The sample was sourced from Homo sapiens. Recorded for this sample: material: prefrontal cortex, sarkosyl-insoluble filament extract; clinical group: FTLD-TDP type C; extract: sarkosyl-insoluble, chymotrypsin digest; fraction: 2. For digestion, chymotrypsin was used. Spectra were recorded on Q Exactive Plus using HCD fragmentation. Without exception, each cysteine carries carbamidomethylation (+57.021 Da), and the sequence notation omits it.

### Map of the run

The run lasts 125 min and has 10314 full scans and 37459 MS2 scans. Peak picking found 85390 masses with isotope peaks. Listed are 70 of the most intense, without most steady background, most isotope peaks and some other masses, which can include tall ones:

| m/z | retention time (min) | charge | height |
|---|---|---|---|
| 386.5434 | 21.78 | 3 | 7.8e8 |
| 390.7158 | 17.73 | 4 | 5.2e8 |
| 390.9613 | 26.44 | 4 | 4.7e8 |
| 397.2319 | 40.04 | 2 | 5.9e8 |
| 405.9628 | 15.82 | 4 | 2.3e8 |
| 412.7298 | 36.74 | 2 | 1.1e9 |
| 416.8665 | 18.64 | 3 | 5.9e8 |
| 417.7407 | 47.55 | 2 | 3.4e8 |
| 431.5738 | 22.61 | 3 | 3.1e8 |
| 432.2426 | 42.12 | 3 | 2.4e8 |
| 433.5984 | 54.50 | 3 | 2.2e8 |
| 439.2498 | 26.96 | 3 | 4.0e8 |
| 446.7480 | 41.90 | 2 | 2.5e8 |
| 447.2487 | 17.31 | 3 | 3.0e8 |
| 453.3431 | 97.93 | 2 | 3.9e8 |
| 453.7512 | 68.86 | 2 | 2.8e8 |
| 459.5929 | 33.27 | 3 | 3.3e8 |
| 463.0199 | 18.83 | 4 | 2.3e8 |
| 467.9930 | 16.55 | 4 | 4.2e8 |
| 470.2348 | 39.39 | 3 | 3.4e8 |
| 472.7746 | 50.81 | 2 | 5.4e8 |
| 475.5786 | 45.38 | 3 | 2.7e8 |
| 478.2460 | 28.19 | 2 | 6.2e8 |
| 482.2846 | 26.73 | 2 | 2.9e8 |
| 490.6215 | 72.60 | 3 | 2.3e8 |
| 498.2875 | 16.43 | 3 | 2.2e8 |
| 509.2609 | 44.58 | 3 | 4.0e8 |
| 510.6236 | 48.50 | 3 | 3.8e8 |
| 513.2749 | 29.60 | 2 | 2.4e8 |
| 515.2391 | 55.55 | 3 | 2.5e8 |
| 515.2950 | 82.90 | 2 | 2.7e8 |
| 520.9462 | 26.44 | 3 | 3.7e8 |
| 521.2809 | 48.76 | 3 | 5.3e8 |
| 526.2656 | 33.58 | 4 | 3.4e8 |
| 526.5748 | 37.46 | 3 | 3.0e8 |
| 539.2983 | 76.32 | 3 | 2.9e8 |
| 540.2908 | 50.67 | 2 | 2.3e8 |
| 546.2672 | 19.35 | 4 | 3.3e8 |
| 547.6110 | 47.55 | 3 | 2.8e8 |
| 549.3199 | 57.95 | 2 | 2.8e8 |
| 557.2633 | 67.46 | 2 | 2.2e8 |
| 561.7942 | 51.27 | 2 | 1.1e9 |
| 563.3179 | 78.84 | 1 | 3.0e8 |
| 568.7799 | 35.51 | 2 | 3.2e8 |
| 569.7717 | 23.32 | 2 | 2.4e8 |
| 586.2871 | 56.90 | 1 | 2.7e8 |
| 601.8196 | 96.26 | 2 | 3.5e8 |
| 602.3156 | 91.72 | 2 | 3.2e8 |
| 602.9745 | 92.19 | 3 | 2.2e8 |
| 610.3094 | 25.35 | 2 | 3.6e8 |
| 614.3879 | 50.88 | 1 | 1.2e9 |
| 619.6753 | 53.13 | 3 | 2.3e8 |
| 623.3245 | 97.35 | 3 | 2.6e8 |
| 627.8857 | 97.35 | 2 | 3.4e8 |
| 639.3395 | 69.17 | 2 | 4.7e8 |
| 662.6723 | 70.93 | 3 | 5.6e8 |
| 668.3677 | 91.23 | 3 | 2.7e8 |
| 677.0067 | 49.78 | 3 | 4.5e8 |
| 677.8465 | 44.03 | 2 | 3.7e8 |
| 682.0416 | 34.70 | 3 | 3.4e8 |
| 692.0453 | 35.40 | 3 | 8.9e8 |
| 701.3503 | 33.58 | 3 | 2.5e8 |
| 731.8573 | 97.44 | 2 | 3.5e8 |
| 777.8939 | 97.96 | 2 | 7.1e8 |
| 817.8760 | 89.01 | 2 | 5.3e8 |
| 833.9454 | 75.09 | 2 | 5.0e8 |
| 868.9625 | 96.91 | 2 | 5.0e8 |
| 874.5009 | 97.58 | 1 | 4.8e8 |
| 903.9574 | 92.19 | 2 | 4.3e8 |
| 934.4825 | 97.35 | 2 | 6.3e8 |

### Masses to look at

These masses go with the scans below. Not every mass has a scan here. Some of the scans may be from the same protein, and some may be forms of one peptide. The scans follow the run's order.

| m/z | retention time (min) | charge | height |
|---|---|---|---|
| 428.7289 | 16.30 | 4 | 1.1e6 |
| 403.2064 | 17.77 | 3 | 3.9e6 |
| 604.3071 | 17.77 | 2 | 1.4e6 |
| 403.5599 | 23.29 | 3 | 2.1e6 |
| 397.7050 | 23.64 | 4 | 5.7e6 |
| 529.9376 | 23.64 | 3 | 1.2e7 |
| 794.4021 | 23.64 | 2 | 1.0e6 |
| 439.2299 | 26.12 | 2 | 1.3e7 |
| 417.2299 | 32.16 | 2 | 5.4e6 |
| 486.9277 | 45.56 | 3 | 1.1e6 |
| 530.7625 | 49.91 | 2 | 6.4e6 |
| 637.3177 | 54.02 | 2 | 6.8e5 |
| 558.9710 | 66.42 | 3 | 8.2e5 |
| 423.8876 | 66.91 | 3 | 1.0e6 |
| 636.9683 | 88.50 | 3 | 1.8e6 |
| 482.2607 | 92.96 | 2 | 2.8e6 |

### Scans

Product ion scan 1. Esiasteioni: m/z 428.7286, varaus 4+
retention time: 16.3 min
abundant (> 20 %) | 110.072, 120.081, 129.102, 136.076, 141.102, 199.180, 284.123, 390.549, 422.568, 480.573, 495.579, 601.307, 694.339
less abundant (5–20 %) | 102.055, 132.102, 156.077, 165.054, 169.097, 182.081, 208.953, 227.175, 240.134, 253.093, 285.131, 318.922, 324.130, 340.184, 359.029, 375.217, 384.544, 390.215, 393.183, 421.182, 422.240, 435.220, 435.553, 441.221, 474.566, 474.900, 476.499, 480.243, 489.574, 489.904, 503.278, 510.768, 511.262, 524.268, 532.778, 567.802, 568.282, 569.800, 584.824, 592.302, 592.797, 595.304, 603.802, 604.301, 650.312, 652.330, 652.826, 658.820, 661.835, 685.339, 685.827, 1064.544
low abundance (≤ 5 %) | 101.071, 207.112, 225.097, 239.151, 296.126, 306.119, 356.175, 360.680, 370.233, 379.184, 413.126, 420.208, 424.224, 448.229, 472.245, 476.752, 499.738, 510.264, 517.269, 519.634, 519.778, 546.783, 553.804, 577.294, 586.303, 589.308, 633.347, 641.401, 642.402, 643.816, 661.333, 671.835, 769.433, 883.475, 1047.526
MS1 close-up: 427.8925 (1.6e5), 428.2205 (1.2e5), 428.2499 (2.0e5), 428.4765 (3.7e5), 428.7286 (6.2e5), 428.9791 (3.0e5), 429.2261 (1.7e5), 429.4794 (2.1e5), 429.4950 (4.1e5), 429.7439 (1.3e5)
Assigned peaks: imm. H 110.072, imm. Y 136.076, y1 182.081, a2 199.180, b2 227.175, internal PAD 284.123, y2 296.126, internal ADH 324.130, internal PADH 421.182, precursor-NH3++++ 424.224, y13+++ 495.579, y9-NH3++ 524.268, y9++ 532.778, y10-H2O++ 592.302, y10-NH3++ 592.797, y10++ 601.307, y11-NH3++ 650.312, y11++ 658.820, y12-H2O++ 685.339, y12-NH3++ 685.827, y12++ 694.339, y9-NH3 1047.526, y9 1064.544
Proposed peptides:
  LIPADHPSRKKGDNY isolated at M+1 [0.99]
Source protein: Phenylalanine--tRNA ligase, mitochondrial (FARS2, O95363)

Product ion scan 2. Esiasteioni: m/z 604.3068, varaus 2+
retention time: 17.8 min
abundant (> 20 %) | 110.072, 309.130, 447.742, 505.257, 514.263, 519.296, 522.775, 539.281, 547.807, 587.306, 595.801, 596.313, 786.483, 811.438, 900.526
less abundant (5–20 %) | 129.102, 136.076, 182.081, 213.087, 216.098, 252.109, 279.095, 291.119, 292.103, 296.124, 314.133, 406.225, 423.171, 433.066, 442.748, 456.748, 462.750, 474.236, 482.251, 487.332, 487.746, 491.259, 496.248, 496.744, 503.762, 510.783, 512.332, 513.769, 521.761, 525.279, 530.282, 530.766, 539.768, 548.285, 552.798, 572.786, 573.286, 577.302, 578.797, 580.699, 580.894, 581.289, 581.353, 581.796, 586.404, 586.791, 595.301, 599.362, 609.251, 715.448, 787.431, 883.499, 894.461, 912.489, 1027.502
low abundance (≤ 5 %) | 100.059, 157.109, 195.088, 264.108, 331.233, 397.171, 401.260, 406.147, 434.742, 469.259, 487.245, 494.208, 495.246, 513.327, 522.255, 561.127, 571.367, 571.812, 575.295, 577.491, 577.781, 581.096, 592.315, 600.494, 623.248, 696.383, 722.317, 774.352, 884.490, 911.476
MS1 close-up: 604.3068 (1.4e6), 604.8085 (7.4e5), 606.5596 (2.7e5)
Assigned peaks: imm. Y 136.076, y1 182.081, y2-NH3 279.095, y2 296.124, internal PDT 314.133, y3 397.171, b8++ 406.225, b9-H2O++ 447.742, b9++ 456.748, b10-NH3++ 505.257, b5 512.332, b10++ 513.769, a6 571.367, b6-H2O 581.353, precursor-H2O++ 595.301, b6 599.362, y5 609.251, b8 811.438, a9 884.490, b9 912.489
Proposed peptides:
  RIGGKSPDTNY [0.99]
Source protein: Serine/threonine-protein phosphatase 2A catalytic subunit alpha isoform (PPP2CA, P67775) (or a close relative)

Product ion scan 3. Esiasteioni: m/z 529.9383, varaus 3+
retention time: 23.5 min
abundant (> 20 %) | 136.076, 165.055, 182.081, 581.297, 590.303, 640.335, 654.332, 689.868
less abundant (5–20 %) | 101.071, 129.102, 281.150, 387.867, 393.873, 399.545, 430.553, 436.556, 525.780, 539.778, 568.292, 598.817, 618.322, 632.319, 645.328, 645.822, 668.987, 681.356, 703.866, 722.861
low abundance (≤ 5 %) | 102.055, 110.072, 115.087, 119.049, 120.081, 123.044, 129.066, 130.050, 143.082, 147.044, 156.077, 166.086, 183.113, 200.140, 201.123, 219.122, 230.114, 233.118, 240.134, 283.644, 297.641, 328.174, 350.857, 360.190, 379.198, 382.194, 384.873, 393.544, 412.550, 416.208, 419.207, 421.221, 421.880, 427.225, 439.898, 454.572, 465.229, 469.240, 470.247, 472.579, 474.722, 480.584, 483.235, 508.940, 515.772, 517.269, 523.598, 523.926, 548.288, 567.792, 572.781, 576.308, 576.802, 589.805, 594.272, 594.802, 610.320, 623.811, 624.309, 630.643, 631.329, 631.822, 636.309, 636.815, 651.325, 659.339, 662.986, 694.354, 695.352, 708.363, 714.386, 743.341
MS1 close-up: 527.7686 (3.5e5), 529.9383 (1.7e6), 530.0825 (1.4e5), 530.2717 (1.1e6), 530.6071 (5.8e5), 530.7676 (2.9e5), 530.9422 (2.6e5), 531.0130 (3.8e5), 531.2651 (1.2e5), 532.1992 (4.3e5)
Assigned peaks: imm. Q 101.071, imm. E 102.055, imm. H 110.072, imm. Y 136.076, b3-NH3++ 156.077, y1 182.081, internal TQ 230.114, b4++ 233.118, y2 281.150, b5++ 297.641, b3 328.174, b7++ 419.207, b4 465.229, b8-NH3++ 474.722, b8++ 483.235, b9++ 539.778, b10-H2O++ 581.297, b10++ 590.303, b5 594.272, b11-H2O++ 645.328, b11-NH3++ 645.822, b11++ 654.332, b12-NH3++ 695.352, b12++ 703.866
Proposed peptides:
  RGNHESRQITQVY [0.99]
Source protein: Serine/threonine-protein phosphatase 2A catalytic subunit alpha isoform (PPP2CA, P67775) (or a close relative)

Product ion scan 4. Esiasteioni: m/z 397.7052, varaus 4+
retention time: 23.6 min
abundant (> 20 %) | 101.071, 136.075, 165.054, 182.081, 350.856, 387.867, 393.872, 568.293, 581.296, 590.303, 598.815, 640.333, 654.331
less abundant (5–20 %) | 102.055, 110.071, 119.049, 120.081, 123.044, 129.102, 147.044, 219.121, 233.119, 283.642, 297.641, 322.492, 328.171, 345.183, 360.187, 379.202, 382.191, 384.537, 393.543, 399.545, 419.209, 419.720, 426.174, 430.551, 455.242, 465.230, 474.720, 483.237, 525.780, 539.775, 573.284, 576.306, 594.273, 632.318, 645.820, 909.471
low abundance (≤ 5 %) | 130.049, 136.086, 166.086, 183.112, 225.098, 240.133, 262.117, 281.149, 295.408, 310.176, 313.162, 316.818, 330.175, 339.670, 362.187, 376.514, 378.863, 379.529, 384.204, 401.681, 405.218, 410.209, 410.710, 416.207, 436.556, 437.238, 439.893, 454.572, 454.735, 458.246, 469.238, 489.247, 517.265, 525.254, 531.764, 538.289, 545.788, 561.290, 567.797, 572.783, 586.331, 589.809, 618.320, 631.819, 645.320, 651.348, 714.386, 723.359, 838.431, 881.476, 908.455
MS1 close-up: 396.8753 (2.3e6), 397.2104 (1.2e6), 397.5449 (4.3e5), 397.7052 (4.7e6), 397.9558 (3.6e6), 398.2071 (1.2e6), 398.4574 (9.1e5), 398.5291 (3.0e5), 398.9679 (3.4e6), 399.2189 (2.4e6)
The same neutral mass as scan 3, at another charge and at about the same time. The peaks in common include scan 3's b5++, b7++, b8++, b9++, b10++, b11++, y1 and y2.
Assigned peaks: imm. Q 101.071, imm. E 102.055, imm. H 110.071, imm. Y 136.075, y1 182.081, b4++ 233.119, y2 281.149, b5++ 297.641, b8+++ 322.492, b3 328.171, b9+++ 360.187, b10+++ 393.872, b7++ 419.209, b11+++ 436.556, a4 437.238, b4 465.230, b8-NH3++ 474.720, b8++ 483.237, b9++ 539.775, b10-H2O++ 581.296, b10++ 590.303, b5 594.273, b11-H2O++ 645.320, b11-NH3++ 645.820, b11++ 654.331
Proposed peptides:
  RGNHESRQITQVY [0.99]
Source protein: Serine/threonine-protein phosphatase 2A catalytic subunit alpha isoform (PPP2CA, P67775) (or a close relative)

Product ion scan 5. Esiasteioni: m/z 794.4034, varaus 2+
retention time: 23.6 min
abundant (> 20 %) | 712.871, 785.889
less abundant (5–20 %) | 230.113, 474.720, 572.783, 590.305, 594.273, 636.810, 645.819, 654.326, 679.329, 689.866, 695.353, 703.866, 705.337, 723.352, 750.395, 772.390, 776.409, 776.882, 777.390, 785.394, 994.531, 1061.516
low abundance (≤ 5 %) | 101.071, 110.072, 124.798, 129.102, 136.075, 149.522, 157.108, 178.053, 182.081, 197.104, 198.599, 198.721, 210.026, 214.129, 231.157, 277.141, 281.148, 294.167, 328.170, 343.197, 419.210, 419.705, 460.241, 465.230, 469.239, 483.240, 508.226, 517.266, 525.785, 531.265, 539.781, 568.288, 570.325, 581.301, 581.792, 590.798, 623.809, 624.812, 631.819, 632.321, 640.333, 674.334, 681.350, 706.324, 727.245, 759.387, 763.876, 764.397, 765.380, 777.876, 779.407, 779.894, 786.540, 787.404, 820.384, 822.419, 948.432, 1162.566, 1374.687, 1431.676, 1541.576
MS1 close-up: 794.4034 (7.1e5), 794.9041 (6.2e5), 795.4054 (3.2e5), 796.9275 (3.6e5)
Same neutral mass as scan 4, in a different charge state and at about the same time. Shared peaks include that scan's b5, b7++, b8++, b9++, b10++, b11++, y1 and y2.
Assigned peaks: imm. Q 101.071, imm. H 110.072, imm. Y 136.075, y1 182.081, b2-NH3 197.104, b2 214.129, internal TQ 230.113, y2 281.148, b3 328.170, internal QIT 343.197, b7++ 419.210, b4 465.230, b8-NH3++ 474.720, b8++ 483.240, b9-NH3++ 531.265, b9++ 539.781, b10-H2O++ 581.301, b10-NH3++ 581.792, b10++ 590.305, b5 594.273, b11-NH3++ 645.819, b11++ 654.326, y11-NH3++ 679.329, b12-NH3++ 695.353, b12++ 703.866, precursor-H2O++ 785.394, precursor-NH3++ 785.889, b7-NH3 820.384, b8-NH3 948.432, y8 994.531, b9-NH3 1061.516, b10-NH3 1162.566, y11 1374.687, y12 1431.676
Proposed peptides:
  RGNHESRQITQVY [0.99]
Source protein: Serine/threonine-protein phosphatase 2A catalytic subunit alpha isoform (PPP2CA, P67775) (or a close relative)

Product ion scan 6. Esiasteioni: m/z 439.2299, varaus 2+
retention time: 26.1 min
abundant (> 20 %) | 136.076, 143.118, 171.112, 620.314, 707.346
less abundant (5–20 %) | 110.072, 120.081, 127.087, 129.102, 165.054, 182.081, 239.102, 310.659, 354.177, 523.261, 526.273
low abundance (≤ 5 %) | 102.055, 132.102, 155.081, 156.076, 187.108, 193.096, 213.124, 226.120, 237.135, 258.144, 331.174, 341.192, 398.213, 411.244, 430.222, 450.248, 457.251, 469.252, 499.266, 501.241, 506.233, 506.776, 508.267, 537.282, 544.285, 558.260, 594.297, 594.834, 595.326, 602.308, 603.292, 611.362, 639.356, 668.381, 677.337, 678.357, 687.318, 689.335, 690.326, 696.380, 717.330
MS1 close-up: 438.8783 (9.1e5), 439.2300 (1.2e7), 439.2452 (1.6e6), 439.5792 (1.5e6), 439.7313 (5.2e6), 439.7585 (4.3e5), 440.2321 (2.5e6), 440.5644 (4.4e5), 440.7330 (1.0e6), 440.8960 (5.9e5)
Assigned peaks: imm. Y 136.076, a2 143.118, b2 171.112, y1 182.081, y2 239.102, b3 258.144, y6++ 310.659, internal SPR 341.192, y7++ 354.177, internal SPRG 398.213, precursor-H2O++ 430.222, y5-NH3 506.233, y5 523.261, y6-NH3 603.292, a7 611.362, y6 620.314, b7 639.356, a8 668.381, y7-H2O 689.335, b8 696.380, y7 707.346
Proposed peptides:
  GISPRGAGY [0.98]
Source protein: Serine/threonine-protein phosphatase 2A catalytic subunit alpha isoform (PPP2CA, P67775) (or a close relative)

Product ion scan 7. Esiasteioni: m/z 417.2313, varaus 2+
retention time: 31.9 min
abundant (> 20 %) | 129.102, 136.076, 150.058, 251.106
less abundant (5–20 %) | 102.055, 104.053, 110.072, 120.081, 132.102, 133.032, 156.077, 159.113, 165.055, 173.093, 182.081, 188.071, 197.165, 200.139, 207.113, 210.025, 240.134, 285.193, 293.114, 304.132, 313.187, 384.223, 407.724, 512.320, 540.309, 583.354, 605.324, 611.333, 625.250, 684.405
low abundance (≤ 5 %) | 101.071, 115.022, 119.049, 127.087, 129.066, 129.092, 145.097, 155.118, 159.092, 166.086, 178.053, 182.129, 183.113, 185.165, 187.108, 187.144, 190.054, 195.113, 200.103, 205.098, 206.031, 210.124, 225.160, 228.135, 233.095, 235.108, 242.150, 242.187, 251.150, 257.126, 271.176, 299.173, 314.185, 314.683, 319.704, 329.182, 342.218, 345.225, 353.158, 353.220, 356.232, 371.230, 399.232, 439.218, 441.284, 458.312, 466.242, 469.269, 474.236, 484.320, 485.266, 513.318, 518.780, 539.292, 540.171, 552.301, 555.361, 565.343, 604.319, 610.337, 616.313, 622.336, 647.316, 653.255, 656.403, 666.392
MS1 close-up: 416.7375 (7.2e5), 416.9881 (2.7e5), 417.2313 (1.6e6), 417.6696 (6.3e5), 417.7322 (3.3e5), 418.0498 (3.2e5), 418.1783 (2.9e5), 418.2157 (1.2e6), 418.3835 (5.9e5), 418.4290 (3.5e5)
Assigned peaks: none made
Proposed peptides: unassigned

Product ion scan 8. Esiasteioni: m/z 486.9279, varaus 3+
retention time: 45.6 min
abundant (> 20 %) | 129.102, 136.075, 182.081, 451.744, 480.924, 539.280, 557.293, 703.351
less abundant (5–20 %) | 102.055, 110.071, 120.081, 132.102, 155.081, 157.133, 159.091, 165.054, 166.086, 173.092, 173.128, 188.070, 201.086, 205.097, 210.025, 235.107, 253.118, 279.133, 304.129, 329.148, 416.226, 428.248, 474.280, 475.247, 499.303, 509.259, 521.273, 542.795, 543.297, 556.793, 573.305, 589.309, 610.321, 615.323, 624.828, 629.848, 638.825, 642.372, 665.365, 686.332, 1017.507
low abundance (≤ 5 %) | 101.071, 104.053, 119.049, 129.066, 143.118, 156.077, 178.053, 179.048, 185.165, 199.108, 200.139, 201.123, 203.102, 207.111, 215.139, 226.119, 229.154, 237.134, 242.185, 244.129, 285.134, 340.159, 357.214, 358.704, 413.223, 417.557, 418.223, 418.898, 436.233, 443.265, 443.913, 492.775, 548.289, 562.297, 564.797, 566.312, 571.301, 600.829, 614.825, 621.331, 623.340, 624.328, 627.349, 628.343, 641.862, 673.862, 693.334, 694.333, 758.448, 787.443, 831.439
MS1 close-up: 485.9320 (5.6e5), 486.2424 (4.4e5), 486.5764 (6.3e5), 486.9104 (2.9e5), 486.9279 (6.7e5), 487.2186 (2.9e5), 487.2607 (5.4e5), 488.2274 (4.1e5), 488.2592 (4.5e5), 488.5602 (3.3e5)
Assigned peaks: a1 102.055, imm. W 159.091, a2 173.092, b2 201.086, y1 205.097, internal LKD 357.214, y6++ 416.226, internal ALKD 428.248, y11+++ 443.913, y7++ 451.744, y3 474.280, precursor-H2O+++ 480.924, y8++ 509.259, b5-H2O 539.280, b5 557.293, b10-H2O++ 562.297, y9-NH3++ 564.797, b10++ 571.301, y9++ 573.305, y4 589.309, b6-H2O 610.321, y10-NH3++ 621.331, y10++ 629.848, y11++ 665.365, y5 703.351, y6 831.439, y8 1017.507
Proposed peptides:
  EALKDAKNDRLW [0.99]
Source protein: COP9 signalosome complex subunit 2 (COPS2, P61201)

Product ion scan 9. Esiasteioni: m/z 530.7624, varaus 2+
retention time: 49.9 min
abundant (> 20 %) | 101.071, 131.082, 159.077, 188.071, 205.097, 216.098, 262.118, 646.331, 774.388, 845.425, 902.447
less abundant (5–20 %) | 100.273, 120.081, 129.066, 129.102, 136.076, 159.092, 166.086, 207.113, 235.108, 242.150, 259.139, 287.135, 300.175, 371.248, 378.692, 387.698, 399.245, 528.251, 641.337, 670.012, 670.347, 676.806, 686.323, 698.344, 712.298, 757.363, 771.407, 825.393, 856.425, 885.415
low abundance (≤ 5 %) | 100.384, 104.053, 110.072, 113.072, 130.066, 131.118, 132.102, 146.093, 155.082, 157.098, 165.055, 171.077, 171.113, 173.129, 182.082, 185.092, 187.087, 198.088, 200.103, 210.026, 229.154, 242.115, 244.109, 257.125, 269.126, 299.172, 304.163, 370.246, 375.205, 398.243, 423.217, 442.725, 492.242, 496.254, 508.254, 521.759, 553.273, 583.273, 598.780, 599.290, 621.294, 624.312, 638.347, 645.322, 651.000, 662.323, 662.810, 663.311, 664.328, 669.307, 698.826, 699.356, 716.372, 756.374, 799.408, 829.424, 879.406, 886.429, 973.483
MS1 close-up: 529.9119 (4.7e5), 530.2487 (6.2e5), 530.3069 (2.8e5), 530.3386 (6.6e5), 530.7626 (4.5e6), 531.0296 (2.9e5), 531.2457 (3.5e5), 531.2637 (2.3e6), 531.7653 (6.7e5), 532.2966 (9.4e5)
Assigned peaks: imm. Q 101.071, internal AG 129.066, a2 131.082, b2 159.077, imm. W 159.092, internal IG 171.113, y1-H2O 187.087, b3-H2O 198.088, internal AQ 200.103, y1 205.097, b3 216.098, y2-H2O 244.109, internal GAQ 257.125, a4 259.139, y2 262.118, b4-H2O 269.126, b4 287.135, y3 375.205, y6-H2O++ 378.692, y6++ 387.698, y7++ 423.217, y8-H2O++ 442.725, precursor-H2O++ 521.759, y5 646.331, b7 686.323, y6-H2O 756.374, y6-NH3 757.363, a8 771.407, y6 774.388, b8 799.408, y7 845.425, b9 856.425, y8-NH3 885.415, y8 902.447, y9 973.483
Proposed peptides:
  SAGAQDRIGW [0.99]
Source protein: Phenylalanine--tRNA ligase, mitochondrial (FARS2, O95363)

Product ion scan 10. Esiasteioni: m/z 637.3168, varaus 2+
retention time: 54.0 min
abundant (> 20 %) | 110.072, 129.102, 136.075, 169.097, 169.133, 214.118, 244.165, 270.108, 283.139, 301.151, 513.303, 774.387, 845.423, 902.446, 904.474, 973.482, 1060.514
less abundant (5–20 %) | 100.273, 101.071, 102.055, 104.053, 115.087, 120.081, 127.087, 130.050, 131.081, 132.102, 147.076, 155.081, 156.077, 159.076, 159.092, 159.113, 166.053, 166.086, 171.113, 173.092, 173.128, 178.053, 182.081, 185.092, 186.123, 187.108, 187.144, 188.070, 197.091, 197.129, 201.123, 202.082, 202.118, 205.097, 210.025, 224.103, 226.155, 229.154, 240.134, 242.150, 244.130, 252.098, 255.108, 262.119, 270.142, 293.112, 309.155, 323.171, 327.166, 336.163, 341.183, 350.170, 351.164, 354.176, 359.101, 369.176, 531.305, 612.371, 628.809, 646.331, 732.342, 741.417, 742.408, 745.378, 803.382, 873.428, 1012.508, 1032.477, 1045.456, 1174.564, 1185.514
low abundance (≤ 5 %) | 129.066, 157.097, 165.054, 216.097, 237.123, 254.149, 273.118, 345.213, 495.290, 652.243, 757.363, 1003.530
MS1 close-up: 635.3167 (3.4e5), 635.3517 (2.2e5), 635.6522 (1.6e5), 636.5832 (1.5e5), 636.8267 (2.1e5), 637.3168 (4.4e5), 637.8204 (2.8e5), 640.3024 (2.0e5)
Relative to scan 9, this peptide measures about 213.11 Da heavier. The peaks in common include scan 9's y1, y2, y5, y6, y7, y8 and y9. Shifted by that mass: that scan's b8 to 1012.508 (b10 here).
Assigned peaks: imm. Q 101.071, imm. W 159.092, a2 186.123, b2-NH3 197.091, y1 205.097, b2 214.118, internal SAG 216.097, internal NSA-H2O 255.108, y2 262.119, internal NSA 273.118, b3-H2O 283.139, b3 301.151, b4-H2O 354.176, y4 531.305, precursor-NH3++ 628.809, y5 646.331, y6-NH3 757.363, y6 774.387, y7 845.423, y8 902.446, y9 973.482, b10 1012.508, y10 1060.514, y11 1174.564
Proposed peptides:
  VNSAGAQDRIGW [0.99]
Source protein: Phenylalanine--tRNA ligase, mitochondrial (FARS2, O95363)

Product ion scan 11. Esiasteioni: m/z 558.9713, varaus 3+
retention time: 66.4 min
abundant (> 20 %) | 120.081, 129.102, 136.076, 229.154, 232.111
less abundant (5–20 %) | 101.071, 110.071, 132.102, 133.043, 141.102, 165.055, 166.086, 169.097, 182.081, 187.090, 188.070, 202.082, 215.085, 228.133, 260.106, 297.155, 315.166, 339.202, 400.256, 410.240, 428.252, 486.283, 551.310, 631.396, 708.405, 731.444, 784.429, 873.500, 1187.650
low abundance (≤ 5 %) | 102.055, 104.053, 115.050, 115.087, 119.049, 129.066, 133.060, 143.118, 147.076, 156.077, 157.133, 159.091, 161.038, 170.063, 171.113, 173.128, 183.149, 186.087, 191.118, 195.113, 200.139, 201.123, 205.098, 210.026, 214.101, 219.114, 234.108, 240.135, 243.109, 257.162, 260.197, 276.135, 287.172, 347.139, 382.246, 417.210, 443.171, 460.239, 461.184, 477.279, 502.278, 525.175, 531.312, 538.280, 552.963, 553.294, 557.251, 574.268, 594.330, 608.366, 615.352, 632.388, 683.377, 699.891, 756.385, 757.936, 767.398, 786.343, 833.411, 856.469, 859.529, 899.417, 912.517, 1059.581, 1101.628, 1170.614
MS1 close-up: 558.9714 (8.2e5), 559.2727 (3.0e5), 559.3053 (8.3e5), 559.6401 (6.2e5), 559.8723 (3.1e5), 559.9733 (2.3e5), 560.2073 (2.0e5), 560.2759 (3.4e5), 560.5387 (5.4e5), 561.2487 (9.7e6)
Assigned peaks: imm. Q 101.071, imm. F 120.081, y1 132.102, a1 133.043, internal NI-CO 200.139, internal SN 202.082, internal NI 228.133, y2 229.154, a2 232.111, internal NQ 243.109, internal QK 257.162, b2 260.106, internal FQ 276.135, internal SNI-H2O 297.155, internal SNI 315.166, y3-H2O 339.202, b3 347.139, b4-H2O 443.171, b4 461.184, precursor-H2O+++ 552.963, precursor-NH3+++ 553.294, b5 574.268, y5-NH3 615.352, y5 632.388, y12-NH3++ 699.891, y12++ 708.405, y6 731.444, y13++ 757.936, y7 859.529, y9 1101.628
Proposed peptides:
  CVSNINQKVKFQPL [0.99]
Source protein: Phenylalanine--tRNA ligase, mitochondrial (FARS2, O95363)

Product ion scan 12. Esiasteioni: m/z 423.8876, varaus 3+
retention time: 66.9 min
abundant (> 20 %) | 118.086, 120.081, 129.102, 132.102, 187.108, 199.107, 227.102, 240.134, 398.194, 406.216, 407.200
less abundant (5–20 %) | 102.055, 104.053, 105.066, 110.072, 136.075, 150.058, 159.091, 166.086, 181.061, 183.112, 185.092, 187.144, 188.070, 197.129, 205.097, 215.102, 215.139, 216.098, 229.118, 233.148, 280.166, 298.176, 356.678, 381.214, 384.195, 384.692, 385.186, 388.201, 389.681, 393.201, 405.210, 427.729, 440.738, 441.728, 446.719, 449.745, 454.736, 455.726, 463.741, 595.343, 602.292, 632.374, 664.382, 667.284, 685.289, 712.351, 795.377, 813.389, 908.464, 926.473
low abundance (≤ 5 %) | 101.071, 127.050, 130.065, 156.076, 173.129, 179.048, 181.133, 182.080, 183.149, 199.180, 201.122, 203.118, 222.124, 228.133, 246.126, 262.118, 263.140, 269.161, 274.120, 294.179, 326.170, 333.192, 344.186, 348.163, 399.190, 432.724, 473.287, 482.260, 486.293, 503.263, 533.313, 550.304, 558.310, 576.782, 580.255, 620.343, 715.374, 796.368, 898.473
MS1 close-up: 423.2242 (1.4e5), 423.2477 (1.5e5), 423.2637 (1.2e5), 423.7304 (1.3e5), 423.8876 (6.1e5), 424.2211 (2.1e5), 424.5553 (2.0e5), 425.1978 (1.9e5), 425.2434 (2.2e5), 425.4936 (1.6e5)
Assigned peaks: imm. E 102.055, imm. M 104.053, imm. H 110.072, y1 118.086, b2-NH3 199.107, b4-NH3++ 222.124, y2-H2O 229.118, y3-H2O 326.170, y3 344.186, b6-NH3++ 348.163, b6++ 356.678, b7-H2O++ 398.194, b7++ 407.200, b8-H2O++ 454.736, b8++ 463.741, b9-H2O++ 503.263, y5 558.310, b10++ 576.782, b6 712.351, b7-H2O 795.377, b7-NH3 796.368, b7 813.389, b8-H2O 908.464, b8 926.473
Proposed peptides:
  KSLMDHTIPEV [0.80]
Source protein: Syntenin-1 (SDCBP, O00560), if the peptide is right

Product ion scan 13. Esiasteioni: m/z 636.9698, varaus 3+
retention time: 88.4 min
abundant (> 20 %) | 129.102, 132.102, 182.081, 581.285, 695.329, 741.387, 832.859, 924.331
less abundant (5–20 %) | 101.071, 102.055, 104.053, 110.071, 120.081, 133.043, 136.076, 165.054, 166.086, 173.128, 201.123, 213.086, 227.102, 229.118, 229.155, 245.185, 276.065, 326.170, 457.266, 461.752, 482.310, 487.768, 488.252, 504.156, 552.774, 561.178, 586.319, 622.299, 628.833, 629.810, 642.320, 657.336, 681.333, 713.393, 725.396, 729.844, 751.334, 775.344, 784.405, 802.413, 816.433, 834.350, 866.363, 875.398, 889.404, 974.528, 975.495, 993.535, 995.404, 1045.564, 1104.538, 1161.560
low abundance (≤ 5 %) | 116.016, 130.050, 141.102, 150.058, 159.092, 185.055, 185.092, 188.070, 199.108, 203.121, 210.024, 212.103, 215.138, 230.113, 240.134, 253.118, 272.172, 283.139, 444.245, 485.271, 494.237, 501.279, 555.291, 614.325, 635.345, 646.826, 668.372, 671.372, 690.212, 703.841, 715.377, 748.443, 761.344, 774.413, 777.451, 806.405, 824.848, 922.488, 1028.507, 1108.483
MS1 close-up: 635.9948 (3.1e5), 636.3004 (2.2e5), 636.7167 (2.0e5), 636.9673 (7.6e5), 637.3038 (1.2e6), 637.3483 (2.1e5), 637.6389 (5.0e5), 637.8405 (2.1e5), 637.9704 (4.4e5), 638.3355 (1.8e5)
Assigned peaks: imm. Q 101.071, imm. E 102.055, imm. M 104.053, imm. H 110.071, y1 132.102, imm. C(cam) 133.043, y2 245.185, internal EVP 326.170, b8++ 488.252, internal PMCD 504.156, b9++ 552.774, b10++ 581.285, a5 614.325, b11++ 629.810, b5 642.320, b12++ 695.329, a6 713.393, b6 741.387, b13++ 775.344, b14++ 832.859, b15++ 889.404, b8 975.495, b9 1104.538, b10 1161.560
Proposed peptides:
  DRLQEVPHEGPMCDLL [0.99]
Source protein: Serine/threonine-protein phosphatase 2A catalytic subunit alpha isoform (PPP2CA, P67775) (or a close relative)

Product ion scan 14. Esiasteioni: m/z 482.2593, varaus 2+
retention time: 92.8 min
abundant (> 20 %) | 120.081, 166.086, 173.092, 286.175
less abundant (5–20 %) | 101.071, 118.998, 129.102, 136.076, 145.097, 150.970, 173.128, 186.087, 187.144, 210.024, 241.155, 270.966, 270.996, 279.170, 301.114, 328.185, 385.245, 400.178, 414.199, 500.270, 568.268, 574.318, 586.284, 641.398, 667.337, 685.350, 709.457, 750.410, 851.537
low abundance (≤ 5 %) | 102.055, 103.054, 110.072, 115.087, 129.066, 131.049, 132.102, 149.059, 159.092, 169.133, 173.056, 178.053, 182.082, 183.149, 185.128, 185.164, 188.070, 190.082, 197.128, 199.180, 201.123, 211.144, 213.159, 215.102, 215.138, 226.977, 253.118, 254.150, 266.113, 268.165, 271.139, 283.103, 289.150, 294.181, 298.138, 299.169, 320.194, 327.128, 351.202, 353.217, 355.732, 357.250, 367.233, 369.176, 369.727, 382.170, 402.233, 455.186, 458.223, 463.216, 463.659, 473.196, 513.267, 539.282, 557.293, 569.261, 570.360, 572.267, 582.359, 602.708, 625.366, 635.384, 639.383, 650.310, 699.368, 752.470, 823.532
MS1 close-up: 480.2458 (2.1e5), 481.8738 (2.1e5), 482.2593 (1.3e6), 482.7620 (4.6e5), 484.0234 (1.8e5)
Assigned peaks: imm. Q 101.071, imm. F 120.081, a2 145.097, y1 166.086, internal DG 173.056, b2 173.092, internal AL 185.128, internal LV-CO 185.164, internal GQ 186.087, internal LV 213.159, internal VD 215.102, b3-H2O 268.165, y2 279.170, b3 286.175, internal GQI 299.169, internal DGQ 301.114, internal LVD 328.185, a4 357.250, b4-H2O 367.233, b4 385.245, internal DGQI 414.199, b5 500.270, b6-H2O 539.282, b6 557.293, b7-H2O 667.337, b7 685.350
Proposed peptides:
  TALVDGQIF [0.99]
Source protein: Serine/threonine-protein phosphatase 2A catalytic subunit alpha isoform (PPP2CA, P67775) (or a close relative)

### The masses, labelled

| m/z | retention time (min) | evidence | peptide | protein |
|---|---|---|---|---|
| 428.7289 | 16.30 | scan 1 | LIPADHPSRKKGDNY isolated at M+1 | FARS2 |
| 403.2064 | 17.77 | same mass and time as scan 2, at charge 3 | RIGGKSPDTNY | PPP2CA (or a close relative) |
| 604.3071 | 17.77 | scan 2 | RIGGKSPDTNY | PPP2CA (or a close relative) |
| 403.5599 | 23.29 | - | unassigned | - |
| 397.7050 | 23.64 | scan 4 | RGNHESRQITQVY | PPP2CA (or a close relative) |
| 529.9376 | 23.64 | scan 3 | RGNHESRQITQVY | PPP2CA (or a close relative) |
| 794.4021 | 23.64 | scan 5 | RGNHESRQITQVY | PPP2CA (or a close relative) |
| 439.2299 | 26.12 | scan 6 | GISPRGAGY | PPP2CA (or a close relative) |
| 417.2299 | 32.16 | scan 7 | unassigned | - |
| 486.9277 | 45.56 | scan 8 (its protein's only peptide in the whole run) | EALKDAKNDRLW | COPS2 (rests on one peptide) |
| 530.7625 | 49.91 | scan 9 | SAGAQDRIGW | FARS2 |
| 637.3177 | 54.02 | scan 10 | VNSAGAQDRIGW | FARS2 |
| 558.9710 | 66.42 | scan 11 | CVSNINQKVKFQPL | FARS2 |
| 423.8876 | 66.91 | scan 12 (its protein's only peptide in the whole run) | KSLMDHTIPEV (uncertain) | SDCBP, if the peptide is right (rests on one peptide) |
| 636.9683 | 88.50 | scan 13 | DRLQEVPHEGPMCDLL | PPP2CA (or a close relative) |
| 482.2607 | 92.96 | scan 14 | TALVDGQIF | PPP2CA (or a close relative) |

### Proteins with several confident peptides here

- Scans 1, 9, 10 and 11: 4 peptides of Phenylalanine--tRNA ligase, mitochondrial (FARS2, O95363). These scans cover residues 130-144, 299-310 and 344-357 of its 451 residues.
- Scans 2, 3, 4, 5, 6, 13 and 14: 5 peptides of Serine/threonine-protein phosphatase 2A catalytic subunit alpha isoform (PPP2CA, P67775). These scans cover residues 70-80, 115-127, 156-164, 184-199 and 210-218 of its 309 residues. Each could also come from a close relative.